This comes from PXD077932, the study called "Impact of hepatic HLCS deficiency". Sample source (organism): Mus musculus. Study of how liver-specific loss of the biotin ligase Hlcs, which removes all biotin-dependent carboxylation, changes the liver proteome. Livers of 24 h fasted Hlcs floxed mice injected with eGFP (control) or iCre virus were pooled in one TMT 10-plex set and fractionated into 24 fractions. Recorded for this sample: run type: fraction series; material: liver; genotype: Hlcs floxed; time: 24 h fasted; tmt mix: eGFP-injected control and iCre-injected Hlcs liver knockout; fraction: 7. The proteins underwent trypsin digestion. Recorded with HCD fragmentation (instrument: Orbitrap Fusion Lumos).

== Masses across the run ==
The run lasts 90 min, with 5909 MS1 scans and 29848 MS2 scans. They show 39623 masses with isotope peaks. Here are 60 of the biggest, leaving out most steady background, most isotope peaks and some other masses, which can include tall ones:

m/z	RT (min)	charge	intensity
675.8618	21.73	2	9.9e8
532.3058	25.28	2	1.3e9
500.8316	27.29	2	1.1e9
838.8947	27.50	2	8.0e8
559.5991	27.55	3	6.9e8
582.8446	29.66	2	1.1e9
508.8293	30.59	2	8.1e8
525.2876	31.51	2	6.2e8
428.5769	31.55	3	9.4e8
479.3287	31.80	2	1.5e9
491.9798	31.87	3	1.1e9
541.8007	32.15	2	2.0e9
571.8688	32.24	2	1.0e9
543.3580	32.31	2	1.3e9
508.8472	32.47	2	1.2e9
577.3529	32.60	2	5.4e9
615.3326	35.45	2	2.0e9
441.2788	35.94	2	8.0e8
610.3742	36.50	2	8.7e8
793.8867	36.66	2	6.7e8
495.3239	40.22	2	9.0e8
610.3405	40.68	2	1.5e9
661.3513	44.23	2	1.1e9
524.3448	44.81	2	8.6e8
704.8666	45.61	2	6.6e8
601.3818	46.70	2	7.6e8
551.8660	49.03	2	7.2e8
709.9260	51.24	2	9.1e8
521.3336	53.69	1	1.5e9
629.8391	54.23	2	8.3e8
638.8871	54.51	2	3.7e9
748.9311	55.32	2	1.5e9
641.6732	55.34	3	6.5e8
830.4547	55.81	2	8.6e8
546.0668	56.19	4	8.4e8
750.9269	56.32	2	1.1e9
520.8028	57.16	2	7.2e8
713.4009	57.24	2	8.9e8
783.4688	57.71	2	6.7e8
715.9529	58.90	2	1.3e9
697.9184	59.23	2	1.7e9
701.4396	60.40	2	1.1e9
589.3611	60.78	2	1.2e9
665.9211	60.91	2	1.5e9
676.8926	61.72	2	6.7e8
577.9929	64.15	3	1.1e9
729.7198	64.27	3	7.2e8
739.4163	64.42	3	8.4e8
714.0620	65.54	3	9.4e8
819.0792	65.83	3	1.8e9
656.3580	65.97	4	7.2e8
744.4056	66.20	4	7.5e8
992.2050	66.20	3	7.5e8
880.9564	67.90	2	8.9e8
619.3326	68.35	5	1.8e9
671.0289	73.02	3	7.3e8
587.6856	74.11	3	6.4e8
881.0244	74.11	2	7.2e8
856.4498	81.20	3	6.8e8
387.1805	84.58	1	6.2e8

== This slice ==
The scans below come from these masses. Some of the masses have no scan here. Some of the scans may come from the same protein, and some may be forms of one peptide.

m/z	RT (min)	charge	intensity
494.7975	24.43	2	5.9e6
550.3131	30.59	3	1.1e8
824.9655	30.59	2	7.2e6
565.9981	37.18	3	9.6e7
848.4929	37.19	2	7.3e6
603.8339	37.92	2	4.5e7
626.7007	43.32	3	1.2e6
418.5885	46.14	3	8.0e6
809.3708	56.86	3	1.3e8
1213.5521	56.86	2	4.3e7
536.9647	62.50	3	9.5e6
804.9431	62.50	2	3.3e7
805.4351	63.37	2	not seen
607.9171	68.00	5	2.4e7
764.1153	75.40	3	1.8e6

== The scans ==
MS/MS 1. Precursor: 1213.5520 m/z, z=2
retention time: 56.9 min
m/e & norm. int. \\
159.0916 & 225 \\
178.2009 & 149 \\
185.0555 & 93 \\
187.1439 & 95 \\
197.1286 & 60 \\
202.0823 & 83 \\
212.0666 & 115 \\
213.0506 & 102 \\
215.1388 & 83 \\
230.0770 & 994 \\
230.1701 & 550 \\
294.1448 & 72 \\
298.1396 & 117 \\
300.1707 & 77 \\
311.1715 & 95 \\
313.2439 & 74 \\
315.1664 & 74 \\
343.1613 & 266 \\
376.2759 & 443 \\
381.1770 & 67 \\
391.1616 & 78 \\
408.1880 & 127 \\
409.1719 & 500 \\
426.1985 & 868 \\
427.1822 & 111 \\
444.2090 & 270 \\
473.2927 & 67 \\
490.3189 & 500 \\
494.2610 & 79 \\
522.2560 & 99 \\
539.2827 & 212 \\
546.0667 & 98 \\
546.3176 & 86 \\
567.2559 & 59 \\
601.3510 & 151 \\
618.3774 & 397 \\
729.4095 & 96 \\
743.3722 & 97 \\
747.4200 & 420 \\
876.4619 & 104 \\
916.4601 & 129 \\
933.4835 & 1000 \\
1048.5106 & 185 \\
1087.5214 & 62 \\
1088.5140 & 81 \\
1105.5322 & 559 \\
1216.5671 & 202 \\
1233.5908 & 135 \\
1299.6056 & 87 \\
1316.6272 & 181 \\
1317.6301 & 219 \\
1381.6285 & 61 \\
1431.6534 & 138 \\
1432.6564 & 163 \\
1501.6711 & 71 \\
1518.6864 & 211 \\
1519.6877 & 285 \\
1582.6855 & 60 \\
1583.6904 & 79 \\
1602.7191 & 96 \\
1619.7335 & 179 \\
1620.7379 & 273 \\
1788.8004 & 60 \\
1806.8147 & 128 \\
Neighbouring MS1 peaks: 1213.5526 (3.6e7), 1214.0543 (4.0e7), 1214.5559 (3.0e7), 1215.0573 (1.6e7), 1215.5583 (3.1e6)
Likeliest peptide: DNLTLWTSDM[Oxidation]QGDGEEQNK[TMT6plex] (confidence 99%)
Fragment ions:
y(1): 376.2759
y(2): 490.3189
y(3): 618.3774
y(4): 747.4200
y(5): 876.4619
y(6): 933.4835
y(7): 1048.5106
y(8): 1105.5322
y(9): 1233.5908
y(12): 1582.6855
b(2): 230.0770
b(3): 343.1613
b(4): 444.2090
b(6): 743.3722
y(2)-NH3: 473.2927
y(3)-NH3: 601.3510
y(4)-H2O: 729.4095
y(6)-NH3: 916.4601
y(8)-H2O: 1087.5214
y(8)-NH3: 1088.5140
y(9)-NH3: 1216.5671
y(10)-CH4SO: 1316.6272
y(11)-CH4SO: 1431.6534
y(12)-CH4SO: 1518.6864
y(13)-CH4SO: 1619.7335
b(2)-H2O: 212.0666
b(2)-NH3: 213.0506
b(4)-H2O: 426.1985
b(4)-NH3: 427.1822
b(5)-H2O: 539.2827
a(2): 202.0823
a(3): 315.1664
int(LT-CO): 187.1439
int(LT-H2O): 197.1286
int(LT): 215.1388
int(LW): 300.1707
W immonium: 159.0916
cleaved tag: 230.1701
y(10)-CH4SO isotope: 1317.6301
y(11)-CH4SO isotope: 1432.6564
y(12)-CH4SO isotope: 1519.6877
y(12) isotope: 1583.6904
y(13)-CH4SO isotope: 1620.7379

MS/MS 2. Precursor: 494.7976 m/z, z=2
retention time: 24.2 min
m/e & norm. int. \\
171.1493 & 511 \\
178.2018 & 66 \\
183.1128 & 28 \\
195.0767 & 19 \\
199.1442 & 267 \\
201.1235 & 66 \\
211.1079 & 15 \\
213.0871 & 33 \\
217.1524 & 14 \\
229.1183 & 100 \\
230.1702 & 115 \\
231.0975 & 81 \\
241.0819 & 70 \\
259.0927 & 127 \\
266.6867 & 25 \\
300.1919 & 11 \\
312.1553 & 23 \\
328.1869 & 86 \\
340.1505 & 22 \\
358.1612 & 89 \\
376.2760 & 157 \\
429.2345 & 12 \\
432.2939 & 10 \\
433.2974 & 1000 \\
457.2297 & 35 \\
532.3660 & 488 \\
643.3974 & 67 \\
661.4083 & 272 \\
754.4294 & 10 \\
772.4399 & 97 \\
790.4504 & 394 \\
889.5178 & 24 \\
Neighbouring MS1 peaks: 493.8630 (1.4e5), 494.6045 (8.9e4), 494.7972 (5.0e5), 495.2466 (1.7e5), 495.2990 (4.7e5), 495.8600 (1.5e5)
Likeliest peptide: VVEEVGK[TMT6plex] (confidence 99%)
Fragment ions:
y(1): 376.2760
y(2): 433.2974
y(3): 532.3660
y(4): 661.4083
y(5): 790.4504
y(6): 889.5178
b(2): 199.1442
b(3): 328.1869
b(4): 457.2297
y(4)-H2O: 643.3974
y(5)-H2O: 772.4399
a(2): 171.1493
a(3): 300.1919
a(4): 429.2345
int(VE-CO): 201.1235
int(VE-H2O): 211.1079
int(VE): 229.1183
int(EE-CO): 231.0975
int(EE-H2O): 241.0819
int(EE): 259.0927
int(VEE-H2O): 340.1505
int(VEE): 358.1612
cleaved tag: 230.1702

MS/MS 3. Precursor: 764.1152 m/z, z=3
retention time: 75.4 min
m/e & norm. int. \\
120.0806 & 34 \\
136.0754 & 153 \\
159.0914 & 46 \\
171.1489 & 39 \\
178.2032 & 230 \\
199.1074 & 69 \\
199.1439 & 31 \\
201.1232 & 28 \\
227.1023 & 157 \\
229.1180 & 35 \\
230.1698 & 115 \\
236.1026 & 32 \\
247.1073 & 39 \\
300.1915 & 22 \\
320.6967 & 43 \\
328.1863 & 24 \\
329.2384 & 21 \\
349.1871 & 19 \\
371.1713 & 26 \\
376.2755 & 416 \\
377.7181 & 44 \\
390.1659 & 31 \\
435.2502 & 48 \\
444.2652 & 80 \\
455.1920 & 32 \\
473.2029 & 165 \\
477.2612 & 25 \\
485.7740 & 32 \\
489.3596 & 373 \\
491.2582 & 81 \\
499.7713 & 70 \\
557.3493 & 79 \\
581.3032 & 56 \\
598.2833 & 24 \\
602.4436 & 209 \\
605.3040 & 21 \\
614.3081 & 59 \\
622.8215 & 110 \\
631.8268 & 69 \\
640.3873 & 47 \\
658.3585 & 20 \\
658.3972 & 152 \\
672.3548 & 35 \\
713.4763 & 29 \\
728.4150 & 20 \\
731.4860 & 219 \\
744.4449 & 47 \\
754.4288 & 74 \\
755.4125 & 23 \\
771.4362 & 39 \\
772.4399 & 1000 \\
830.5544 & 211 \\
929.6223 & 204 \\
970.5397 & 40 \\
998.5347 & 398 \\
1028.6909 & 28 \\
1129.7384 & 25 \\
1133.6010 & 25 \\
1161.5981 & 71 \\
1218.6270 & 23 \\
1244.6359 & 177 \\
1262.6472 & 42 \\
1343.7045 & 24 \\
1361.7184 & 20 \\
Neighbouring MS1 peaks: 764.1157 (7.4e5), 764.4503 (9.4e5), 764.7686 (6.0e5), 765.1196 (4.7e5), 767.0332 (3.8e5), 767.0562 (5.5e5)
Likeliest peptide: [TMT6plex]-VDLTNPEYTVVVEIIK[TMT6plex] (confidence 99%)
Fragment ions:
y(1): 376.2755
y(2): 489.3596
y(3): 602.4436
y(4): 731.4860
y(5): 830.5544
y(6): 929.6223
y(7): 1028.6909
y(8): 1129.7384
b(1): 329.2384
b(2): 444.2652
b(3): 557.3493
b(4): 658.3972
b(5): 772.4399
b(7): 998.5347
b(8): 1161.5981
b(9): 1262.6472
b(10): 1361.7184
y(4)-H2O: 713.4763
b(4)-H2O: 640.3873
b(5)-H2O: 754.4288
b(5)-NH3: 755.4125
b(9)-H2O: 1244.6359
b(10)-H2O: 1343.7045
a(5): 744.4449
a(7): 970.5397
a(8): 1133.6010
int(VV-CO): 171.1489
int(PE-CO): 199.1074
int(VV): 199.1439
int(TV): 201.1232
int(PE): 227.1023
int(DL): 229.1180
int(TVV): 300.1915
int(VVE): 328.1863
int(PEY): 390.1659
Y immonium: 136.0754
cleaved tag: 230.1698

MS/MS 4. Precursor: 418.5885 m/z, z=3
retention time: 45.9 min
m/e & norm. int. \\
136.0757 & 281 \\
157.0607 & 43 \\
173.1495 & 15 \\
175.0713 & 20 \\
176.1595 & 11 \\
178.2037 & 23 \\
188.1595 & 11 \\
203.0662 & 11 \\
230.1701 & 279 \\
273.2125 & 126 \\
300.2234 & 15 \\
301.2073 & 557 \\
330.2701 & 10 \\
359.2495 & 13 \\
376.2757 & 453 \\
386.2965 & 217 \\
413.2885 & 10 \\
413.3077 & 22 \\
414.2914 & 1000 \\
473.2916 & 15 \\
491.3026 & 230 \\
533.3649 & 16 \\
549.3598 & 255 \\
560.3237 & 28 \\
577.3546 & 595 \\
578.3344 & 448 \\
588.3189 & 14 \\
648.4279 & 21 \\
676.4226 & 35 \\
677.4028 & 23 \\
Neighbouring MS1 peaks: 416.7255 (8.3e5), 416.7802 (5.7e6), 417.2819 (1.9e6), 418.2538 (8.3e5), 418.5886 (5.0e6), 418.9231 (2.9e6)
Likeliest peptide: [TMT6plex]-ALYVSDK[TMT6plex] (confidence 99%)
Fragment ions:
y(1): 376.2757
y(2): 491.3026
y(3): 578.3344
y(4): 677.4028
b(1): 301.2073
b(2): 414.2914
b(3): 577.3546
b(4): 676.4226
y(1)-NH3: 359.2495
y(2)-H2O: 473.2916
y(3)-H2O: 560.3237
a(1): 273.2125
a(2): 386.2965
a(3): 549.3598
a(4): 648.4279
int(SD-CO): 175.0713
int(SD): 203.0662
Y immonium: 136.0757
cleaved tag: 230.1701

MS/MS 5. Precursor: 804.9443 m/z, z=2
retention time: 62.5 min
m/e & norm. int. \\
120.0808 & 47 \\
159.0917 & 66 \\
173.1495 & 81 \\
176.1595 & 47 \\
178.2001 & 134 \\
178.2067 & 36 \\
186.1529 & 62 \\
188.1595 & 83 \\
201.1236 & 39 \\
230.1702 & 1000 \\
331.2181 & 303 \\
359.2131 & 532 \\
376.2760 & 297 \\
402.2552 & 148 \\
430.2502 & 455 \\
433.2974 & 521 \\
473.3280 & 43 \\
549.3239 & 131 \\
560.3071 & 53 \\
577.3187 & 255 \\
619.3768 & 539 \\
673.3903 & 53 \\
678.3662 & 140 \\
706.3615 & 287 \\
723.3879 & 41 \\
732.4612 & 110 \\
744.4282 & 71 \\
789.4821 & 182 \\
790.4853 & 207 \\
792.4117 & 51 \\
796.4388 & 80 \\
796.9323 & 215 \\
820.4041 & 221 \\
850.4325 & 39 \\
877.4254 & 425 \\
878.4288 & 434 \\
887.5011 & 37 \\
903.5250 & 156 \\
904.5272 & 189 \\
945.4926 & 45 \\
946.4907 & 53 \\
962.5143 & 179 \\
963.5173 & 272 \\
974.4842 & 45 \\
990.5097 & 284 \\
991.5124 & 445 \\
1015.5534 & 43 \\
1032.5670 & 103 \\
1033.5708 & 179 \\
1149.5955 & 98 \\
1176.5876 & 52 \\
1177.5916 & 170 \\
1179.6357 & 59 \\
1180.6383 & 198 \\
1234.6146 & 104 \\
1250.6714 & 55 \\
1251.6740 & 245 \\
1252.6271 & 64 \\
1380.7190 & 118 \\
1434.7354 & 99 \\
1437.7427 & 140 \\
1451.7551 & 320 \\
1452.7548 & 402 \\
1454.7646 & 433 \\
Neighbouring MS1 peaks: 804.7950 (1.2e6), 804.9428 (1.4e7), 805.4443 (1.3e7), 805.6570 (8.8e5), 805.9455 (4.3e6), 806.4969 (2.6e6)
Likeliest peptide: [TMT6plex]-EAFENGLWGK[TMT6plex] (confidence 99%)
Fragment ions:
y(1): 376.2760
y(2): 433.2974
y(3): 619.3768
y(4): 732.4612
y(5): 789.4821
y(6): 903.5250
y(7): 1032.5670
y(8): 1179.6357
y(9): 1250.6714
b(1): 359.2131
b(2): 430.2502
b(3): 577.3187
b(4): 706.3615
b(5): 820.4041
b(6): 877.4254
b(7): 990.5097
b(8): 1176.5876
a(1): 331.2181
a(2): 402.2552
a(3): 549.3239
a(4): 678.3662
a(5): 792.4117
a(7): 962.5143
F immonium: 120.0808
W immonium: 159.0917
cleaved tag: 230.1702
b(6) isotope: 878.4288

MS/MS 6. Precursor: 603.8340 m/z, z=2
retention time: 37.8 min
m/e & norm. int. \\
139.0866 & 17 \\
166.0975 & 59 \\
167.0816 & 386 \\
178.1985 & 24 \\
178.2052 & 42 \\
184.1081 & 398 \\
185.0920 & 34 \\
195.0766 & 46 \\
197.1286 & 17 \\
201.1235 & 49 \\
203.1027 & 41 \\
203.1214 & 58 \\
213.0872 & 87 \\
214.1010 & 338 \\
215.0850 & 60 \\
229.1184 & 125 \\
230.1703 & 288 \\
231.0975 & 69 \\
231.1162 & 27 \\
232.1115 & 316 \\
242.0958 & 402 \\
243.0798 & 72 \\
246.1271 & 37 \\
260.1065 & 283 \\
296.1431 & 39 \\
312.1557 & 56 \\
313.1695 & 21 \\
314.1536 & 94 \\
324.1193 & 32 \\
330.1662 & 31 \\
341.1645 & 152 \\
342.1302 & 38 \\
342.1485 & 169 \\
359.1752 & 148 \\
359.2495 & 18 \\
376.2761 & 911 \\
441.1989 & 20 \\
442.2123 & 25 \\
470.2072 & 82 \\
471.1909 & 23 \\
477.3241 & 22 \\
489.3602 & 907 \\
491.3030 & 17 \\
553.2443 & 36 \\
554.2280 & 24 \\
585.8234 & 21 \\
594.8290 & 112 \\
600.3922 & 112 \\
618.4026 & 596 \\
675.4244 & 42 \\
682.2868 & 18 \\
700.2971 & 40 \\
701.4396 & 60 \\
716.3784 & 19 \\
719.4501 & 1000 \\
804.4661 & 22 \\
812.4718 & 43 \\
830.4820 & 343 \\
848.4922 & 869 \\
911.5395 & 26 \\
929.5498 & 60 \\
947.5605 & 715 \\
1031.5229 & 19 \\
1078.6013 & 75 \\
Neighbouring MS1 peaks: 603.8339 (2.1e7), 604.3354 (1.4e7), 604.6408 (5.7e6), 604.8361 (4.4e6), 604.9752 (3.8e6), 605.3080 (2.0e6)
Likeliest peptide: QMVETELK[TMT6plex] (confidence 99%)
Fragment ions:
y(1): 376.2761
y(2): 489.3602
y(3): 618.4026
y(4): 719.4501
y(5): 848.4922
y(6): 947.5605
y(7): 1078.6013
b(2): 260.1065
b(3): 359.1752
y(1)-NH3: 359.2495
y(3)-H2O: 600.3922
y(4)-H2O: 701.4396
y(5)-H2O: 830.4820
y(6)-H2O: 929.5498
b(2)-H2O: 242.0958
b(2)-NH3: 243.0798
b(3)-H2O: 341.1645
b(3)-NH3: 342.1485
b(4)-H2O: 470.2072
b(4)-NH3: 471.1909
b(6)-H2O: 700.2971
a(2): 232.1115
precursor-H2O²⁺: 594.8290
int(VE-CO): 201.1235
int(ET-CO): 203.1027
int(MV-CO): 203.1214
int(ET-H2O): 213.0872
int(VE): 229.1184
int(ET): 231.0975
int(MV): 231.1162
int(VET-H2O): 312.1557
int(VET): 330.1662
cleaved tag: 230.1703

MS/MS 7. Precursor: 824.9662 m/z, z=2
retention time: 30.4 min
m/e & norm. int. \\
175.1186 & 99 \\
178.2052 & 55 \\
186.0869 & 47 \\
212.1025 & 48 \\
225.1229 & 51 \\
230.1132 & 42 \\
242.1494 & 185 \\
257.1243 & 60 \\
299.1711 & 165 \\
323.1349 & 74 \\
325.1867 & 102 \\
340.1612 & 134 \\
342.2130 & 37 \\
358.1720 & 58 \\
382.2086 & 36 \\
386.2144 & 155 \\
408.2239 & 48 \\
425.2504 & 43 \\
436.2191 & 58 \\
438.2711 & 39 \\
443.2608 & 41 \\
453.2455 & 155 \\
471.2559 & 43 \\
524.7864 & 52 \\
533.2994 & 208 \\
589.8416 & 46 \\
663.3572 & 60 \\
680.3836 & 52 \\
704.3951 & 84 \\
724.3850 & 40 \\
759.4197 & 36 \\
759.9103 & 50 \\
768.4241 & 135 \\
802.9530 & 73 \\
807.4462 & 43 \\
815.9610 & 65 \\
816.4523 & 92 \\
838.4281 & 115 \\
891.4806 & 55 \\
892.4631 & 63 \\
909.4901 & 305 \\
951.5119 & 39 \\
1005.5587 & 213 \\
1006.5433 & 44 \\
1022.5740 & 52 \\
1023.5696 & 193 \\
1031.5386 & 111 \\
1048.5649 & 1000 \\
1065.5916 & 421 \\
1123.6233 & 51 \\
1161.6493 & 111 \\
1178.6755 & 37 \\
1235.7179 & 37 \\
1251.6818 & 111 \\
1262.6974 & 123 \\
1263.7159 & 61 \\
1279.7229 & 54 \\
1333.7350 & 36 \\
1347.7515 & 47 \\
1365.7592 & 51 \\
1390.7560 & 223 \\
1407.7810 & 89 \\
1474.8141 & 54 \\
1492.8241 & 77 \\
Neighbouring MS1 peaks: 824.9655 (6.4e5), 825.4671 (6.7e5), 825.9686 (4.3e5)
Likeliest peptide: IQGATIPINQARPNR (confidence 99%)
Fragment ions:
y(1): 175.1186
y(3): 386.2144
y(9): 1065.5916
y(9)²⁺: 533.2994
y(10): 1178.6755
y(10)²⁺: 589.8416
y(11): 1279.7229
y(13): 1407.7810
y(13)²⁺: 704.3951
y(14)²⁺: 768.4241
b(2): 242.1494
b(3): 299.1711
b(5): 471.2559
b(12): 1263.7159
b(14): 1474.8141
y(6)-NH3: 724.3850
y(7)-NH3: 838.4281
y(8)-NH3: 951.5119
y(9)-NH3: 1048.5649
y(9)-NH3²⁺: 524.7864
y(10)-NH3: 1161.6493
y(11)-NH3: 1262.6974
y(12)-NH3: 1333.7350
y(13)-NH3: 1390.7560
y(14)-H2O²⁺: 759.4197
y(14)-NH3²⁺: 759.9103
b(2)-NH3: 225.1229
b(5)-H2O: 453.2455
a(5): 443.2608
a(12): 1235.7179
precursor-H2O²⁺: 815.9610
precursor-NH3²⁺: 816.4523
int(QG): 186.0869
int(PN): 212.1025
int(GAT): 230.1132
int(QGA): 257.1243
int(PIN): 325.1867
int(QGAT): 358.1720
int(IPIN): 438.2711
int(PINQAR): 680.3836

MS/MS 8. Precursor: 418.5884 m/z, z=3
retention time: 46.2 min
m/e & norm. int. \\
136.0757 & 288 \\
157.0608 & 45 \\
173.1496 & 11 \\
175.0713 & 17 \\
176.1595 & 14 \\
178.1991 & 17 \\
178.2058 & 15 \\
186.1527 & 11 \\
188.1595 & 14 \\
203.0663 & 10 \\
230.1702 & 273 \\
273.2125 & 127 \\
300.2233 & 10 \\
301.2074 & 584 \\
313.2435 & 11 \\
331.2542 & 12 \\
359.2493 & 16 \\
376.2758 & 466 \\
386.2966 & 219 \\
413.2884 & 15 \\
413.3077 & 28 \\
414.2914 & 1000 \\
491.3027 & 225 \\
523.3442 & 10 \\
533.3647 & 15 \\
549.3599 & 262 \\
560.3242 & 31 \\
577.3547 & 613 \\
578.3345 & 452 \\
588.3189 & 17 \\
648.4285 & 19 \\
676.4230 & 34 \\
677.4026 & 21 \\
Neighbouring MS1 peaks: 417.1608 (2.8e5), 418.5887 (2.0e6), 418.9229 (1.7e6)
Same precursor as scan 4 and at about the same time. Recurring here: scan 4's b(1), b(2), b(3), b(4), y(1), y(2), y(3) and y(4).
Likeliest peptide: [TMT6plex]-ALYVSDK[TMT6plex] (confidence 99%)
Fragment ions:
y(1): 376.2758
y(2): 491.3027
y(3): 578.3345
y(4): 677.4026
b(1): 301.2074
b(2): 414.2914
b(3): 577.3547
b(4): 676.4230
y(1)-NH3: 359.2493
y(3)-H2O: 560.3242
a(1): 273.2125
a(2): 386.2966
a(3): 549.3599
a(4): 648.4285
int(SD-CO): 175.0713
int(SD): 203.0663
Y immonium: 136.0757
cleaved tag: 230.1702

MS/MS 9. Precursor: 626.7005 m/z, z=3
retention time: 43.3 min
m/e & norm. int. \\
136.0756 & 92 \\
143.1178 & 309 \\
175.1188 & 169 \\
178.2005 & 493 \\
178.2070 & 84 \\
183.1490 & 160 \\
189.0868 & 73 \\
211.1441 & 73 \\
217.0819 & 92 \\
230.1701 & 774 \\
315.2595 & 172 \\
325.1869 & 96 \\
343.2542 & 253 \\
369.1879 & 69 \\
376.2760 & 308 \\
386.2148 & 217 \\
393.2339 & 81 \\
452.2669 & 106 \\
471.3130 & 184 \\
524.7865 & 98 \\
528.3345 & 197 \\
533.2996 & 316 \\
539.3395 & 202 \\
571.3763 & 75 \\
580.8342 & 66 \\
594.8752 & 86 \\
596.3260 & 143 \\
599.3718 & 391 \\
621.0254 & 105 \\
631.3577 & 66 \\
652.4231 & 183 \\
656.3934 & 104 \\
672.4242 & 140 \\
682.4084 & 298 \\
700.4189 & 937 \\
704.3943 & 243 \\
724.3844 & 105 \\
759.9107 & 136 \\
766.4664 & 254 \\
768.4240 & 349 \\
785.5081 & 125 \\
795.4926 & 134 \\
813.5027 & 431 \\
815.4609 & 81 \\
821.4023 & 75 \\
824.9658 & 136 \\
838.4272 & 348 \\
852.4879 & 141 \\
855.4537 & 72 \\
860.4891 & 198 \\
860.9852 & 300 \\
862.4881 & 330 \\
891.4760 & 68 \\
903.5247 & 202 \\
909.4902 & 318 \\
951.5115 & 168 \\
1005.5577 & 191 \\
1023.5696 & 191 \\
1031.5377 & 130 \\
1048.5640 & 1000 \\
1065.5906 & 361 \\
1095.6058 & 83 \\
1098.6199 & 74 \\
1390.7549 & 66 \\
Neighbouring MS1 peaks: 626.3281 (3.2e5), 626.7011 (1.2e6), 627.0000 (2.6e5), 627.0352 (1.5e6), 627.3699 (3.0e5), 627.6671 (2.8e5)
Relative to scan 7, the neutral mass is about 229.16 Da heavier. Recurring here: that scan's y(1), y(3), y(9), y(9)²⁺, y(13)²⁺ and y(14)²⁺. Moved by the same mass: that scan's b(2) to 471.3130, b(3) to 528.3345, b(5) to 700.4189.
Likeliest peptide: [TMT6plex]-IQGATIPINQARPNR (confidence 99%)
Fragment ions:
y(1): 175.1188
y(3): 386.2148
y(7): 855.4537
y(9): 1065.5906
y(9)²⁺: 533.2996
y(13)²⁺: 704.3943
y(14)²⁺: 768.4240
b(1): 343.2542
b(2): 471.3130
b(3): 528.3345
b(4): 599.3718
b(5): 700.4189
b(6): 813.5027
b(14)²⁺: 852.4879
y(3)-NH3: 369.1879
y(5)-NH3: 596.3260
y(6)-NH3: 724.3844
y(7)-NH3: 838.4272
y(8)-NH3: 951.5115
y(9)-NH3: 1048.5640
y(9)-NH3²⁺: 524.7865
y(11)-H2O²⁺: 631.3577
y(13)-NH3: 1390.7549
y(14)-NH3²⁺: 759.9107
b(5)-H2O: 682.4084
b(6)-H2O: 795.4926
a(1): 315.2595
a(4): 571.3763
a(5): 672.4242
a(6): 785.5081
precursor-NH3³⁺: 621.0254
int(IP-CO): 183.1490
int(IP): 211.1441
int(PIN): 325.1869
cleaved tag: 230.1701

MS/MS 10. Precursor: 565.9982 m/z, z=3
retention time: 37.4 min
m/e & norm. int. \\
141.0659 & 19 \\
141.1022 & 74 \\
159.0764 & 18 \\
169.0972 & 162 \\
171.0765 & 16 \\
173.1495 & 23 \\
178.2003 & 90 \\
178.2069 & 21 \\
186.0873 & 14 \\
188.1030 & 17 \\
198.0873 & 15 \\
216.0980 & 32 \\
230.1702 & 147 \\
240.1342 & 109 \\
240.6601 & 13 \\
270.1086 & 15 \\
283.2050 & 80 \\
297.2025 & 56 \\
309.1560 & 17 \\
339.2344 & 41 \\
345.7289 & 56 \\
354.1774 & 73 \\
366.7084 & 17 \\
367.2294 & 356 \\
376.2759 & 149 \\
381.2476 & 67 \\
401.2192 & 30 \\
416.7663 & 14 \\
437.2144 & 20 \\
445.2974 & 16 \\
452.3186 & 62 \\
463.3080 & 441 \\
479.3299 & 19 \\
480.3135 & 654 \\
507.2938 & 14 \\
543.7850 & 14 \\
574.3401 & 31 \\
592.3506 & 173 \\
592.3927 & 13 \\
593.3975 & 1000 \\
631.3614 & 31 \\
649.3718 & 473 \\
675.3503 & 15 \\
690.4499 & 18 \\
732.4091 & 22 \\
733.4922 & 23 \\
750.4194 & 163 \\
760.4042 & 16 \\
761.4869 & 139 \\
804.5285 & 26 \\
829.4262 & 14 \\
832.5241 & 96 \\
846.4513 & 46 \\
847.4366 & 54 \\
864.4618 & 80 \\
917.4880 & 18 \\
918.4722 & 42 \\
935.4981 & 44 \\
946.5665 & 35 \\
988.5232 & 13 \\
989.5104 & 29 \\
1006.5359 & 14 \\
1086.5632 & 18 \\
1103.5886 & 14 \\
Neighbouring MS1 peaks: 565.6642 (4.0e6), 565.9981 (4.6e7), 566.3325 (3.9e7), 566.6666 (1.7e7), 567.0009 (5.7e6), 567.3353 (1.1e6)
Likeliest peptide: [TMT6plex]-HLIPAANTGESK[TMT6plex] (confidence 99%)
Fragment ions:
y(1): 376.2759
y(2): 463.3080
y(3): 592.3506
y(4): 649.3718
y(5): 750.4194
y(6): 864.4618
y(7): 935.4981
y(8): 1006.5359
y(9): 1103.5886
b(1): 367.2294
b(2): 480.3135
b(2)²⁺: 240.6601
b(3): 593.3975
b(3)²⁺: 297.2025
b(4): 690.4499
b(4)²⁺: 345.7289
b(5): 761.4869
b(5)²⁺: 381.2476
b(6): 832.5241
b(6)²⁺: 416.7663
b(7): 946.5665
y(2)-H2O: 445.2974
y(3)-H2O: 574.3401
y(4)-H2O: 631.3614
y(5)-H2O: 732.4091
y(5)-H2O²⁺: 366.7084
y(6)-H2O: 846.4513
y(6)-NH3: 847.4366
y(7)-H2O: 917.4880
y(7)-NH3: 918.4722
y(8)-H2O: 988.5232
y(8)-NH3: 989.5104
y(9)-NH3: 1086.5632
y(9)-NH3²⁺: 543.7850
a(1): 339.2344
a(2): 452.3186
a(5): 733.4922
a(6): 804.5285
int(TG-H2O): 141.0659
int(PA-CO): 141.1022
int(TG): 159.0764
int(PA): 169.0972
int(AN): 186.0873
int(NT-CO): 188.1030
int(NT-H2O): 198.0873
int(NT): 216.0980
int(PAA): 240.1342
int(PAAN): 354.1774
cleaved tag: 230.1702

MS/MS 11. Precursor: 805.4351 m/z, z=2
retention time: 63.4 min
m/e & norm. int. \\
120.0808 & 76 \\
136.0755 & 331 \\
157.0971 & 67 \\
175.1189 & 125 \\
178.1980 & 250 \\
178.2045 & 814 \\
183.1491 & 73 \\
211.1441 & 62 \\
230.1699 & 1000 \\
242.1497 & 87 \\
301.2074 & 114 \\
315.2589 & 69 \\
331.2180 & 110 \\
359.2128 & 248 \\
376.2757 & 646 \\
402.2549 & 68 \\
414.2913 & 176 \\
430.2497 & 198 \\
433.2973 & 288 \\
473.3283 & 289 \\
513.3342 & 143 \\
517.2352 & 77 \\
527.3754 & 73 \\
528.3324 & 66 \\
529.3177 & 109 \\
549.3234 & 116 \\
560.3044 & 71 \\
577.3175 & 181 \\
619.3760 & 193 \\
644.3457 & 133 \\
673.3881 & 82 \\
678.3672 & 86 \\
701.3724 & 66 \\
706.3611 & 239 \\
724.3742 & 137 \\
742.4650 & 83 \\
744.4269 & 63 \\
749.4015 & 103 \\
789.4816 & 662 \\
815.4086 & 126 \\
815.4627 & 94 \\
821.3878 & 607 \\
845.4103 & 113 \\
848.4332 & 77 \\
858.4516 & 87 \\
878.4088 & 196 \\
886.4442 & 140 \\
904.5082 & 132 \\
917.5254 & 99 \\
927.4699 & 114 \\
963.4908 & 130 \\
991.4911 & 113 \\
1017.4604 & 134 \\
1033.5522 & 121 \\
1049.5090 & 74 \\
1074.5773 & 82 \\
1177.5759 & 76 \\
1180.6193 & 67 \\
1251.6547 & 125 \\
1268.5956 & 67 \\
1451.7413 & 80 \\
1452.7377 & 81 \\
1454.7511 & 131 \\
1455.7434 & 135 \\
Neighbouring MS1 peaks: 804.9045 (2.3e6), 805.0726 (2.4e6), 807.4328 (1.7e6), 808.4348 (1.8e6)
Compared with scan 5, this peptide measures about 0.98 Da heavier. Shared peaks include scan 5's b(1), b(2), b(3), b(4), y(1), y(2), y(3) and y(5). Moved by the same mass: that scan's b(5) to 821.3878, b(6) to 878.4088, b(7) to 991.4911, b(8) to 1177.5759, y(6) to 904.5082.
Likeliest peptide: [TMT6plex]-EAFEN[Deamidated]GLWGK[TMT6plex] (confidence 99%)
Fragment ions:
y(1): 376.2757
y(2): 433.2973
y(3): 619.3760
y(5): 789.4816
y(6): 904.5082
y(7): 1033.5522
y(8): 1180.6193
y(9): 1251.6547
b(1): 359.2128
b(2): 430.2497
b(3): 577.3175
b(4): 706.3611
b(5): 821.3878
b(6): 878.4088
b(7): 991.4911
b(8): 1177.5759
a(1): 331.2180
a(2): 402.2549
a(3): 549.3234
a(4): 678.3672
F immonium: 120.0808
cleaved tag: 230.1699

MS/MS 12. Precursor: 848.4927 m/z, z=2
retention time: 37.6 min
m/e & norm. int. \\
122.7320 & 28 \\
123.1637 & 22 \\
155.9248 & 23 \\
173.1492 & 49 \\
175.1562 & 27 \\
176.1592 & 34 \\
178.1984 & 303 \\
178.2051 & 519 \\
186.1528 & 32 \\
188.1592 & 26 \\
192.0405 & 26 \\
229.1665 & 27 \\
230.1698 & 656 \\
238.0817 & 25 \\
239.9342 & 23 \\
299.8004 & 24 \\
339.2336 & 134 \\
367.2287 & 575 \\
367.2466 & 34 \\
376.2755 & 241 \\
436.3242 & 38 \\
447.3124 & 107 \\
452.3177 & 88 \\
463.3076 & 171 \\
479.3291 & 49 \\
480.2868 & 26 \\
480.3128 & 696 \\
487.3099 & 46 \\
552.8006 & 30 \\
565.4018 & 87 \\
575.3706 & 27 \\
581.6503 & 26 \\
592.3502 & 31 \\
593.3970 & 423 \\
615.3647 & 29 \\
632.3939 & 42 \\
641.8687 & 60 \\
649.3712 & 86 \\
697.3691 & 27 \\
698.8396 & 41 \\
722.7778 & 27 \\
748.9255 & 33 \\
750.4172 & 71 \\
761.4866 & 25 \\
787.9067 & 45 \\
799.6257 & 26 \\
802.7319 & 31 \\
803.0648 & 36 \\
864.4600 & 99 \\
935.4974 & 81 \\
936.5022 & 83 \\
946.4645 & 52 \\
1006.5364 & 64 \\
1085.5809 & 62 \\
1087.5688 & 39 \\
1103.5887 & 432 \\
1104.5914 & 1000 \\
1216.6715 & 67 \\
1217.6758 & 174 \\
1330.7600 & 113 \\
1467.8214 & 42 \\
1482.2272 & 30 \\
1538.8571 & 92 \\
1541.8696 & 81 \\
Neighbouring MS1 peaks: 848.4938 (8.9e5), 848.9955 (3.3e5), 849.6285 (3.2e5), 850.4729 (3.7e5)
The same neutral mass as scan 10, at another charge and at about the same time. Recurring here: scan 10's y(2), y(3), y(4), y(5), y(6), y(7), y(8) and y(9).
Likeliest peptide: [TMT6plex]-HLIPAANTGESK[TMT6plex] (confidence 99%)
Fragment ions:
y(1): 376.2755
y(2): 463.3076
y(3): 592.3502
y(4): 649.3712
y(5): 750.4172
y(6): 864.4600
y(7): 935.4974
y(8): 1006.5364
y(9): 1103.5887
y(10): 1216.6715
b(1): 367.2287
b(2): 480.3128
b(3): 593.3970
b(5): 761.4866
y(9)-H2O: 1085.5809
a(1): 339.2336
a(2): 452.3177
a(3): 565.4018
cleaved tag: 230.1698
y(7) isotope: 936.5022

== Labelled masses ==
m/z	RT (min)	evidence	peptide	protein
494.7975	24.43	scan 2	VVEEVGK[TMT6plex]	Aldh1l1
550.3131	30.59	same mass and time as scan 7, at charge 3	IQGATIPINQARPNR	Aldh1l1
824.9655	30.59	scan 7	IQGATIPINQARPNR	Aldh1l1
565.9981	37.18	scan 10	[TMT6plex]-HLIPAANTGESK[TMT6plex]	Ywhae
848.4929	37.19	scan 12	[TMT6plex]-HLIPAANTGESK[TMT6plex]	Ywhae
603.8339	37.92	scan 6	QMVETELK[TMT6plex]	Ywhae
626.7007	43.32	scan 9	[TMT6plex]-IQGATIPINQARPNR	Aldh1l1
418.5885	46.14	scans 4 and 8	[TMT6plex]-ALYVSDK[TMT6plex]	Aldh1l1
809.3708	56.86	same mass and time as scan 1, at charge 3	DNLTLWTSDM[Oxidation]QGDGEEQNK[TMT6plex]	Ywhae
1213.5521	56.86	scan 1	DNLTLWTSDM[Oxidation]QGDGEEQNK[TMT6plex]	Ywhae
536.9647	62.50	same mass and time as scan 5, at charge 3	[TMT6plex]-EAFENGLWGK[TMT6plex]	Aldh1l1
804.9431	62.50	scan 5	[TMT6plex]-EAFENGLWGK[TMT6plex]	Aldh1l1
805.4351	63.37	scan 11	[TMT6plex]-EAFEN[Deamidated]GLWGK[TMT6plex]	Aldh1l1
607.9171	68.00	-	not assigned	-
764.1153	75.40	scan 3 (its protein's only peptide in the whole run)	[TMT6plex]-VDLTNPEYTVVVEIIK[TMT6plex]	Thumpd1 (rests on one peptide)

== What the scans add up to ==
- Scans 1, 6, 10 and 12: 3 peptides of 14-3-3 protein epsilon (Ywhae, P62259). These scans cover residues 87-94, 107-118 and 226-244 of its 255 residues.
- Scans 2, 4, 5, 7, 8, 9 and 11: 4 peptides of Cytosolic 10-formyltetrahydrofolate dehydrogenase (Aldh1l1, Q8R0Y6). These scans cover residues 470-479, 540-554, 727-733 and 846-852 of its 902 residues.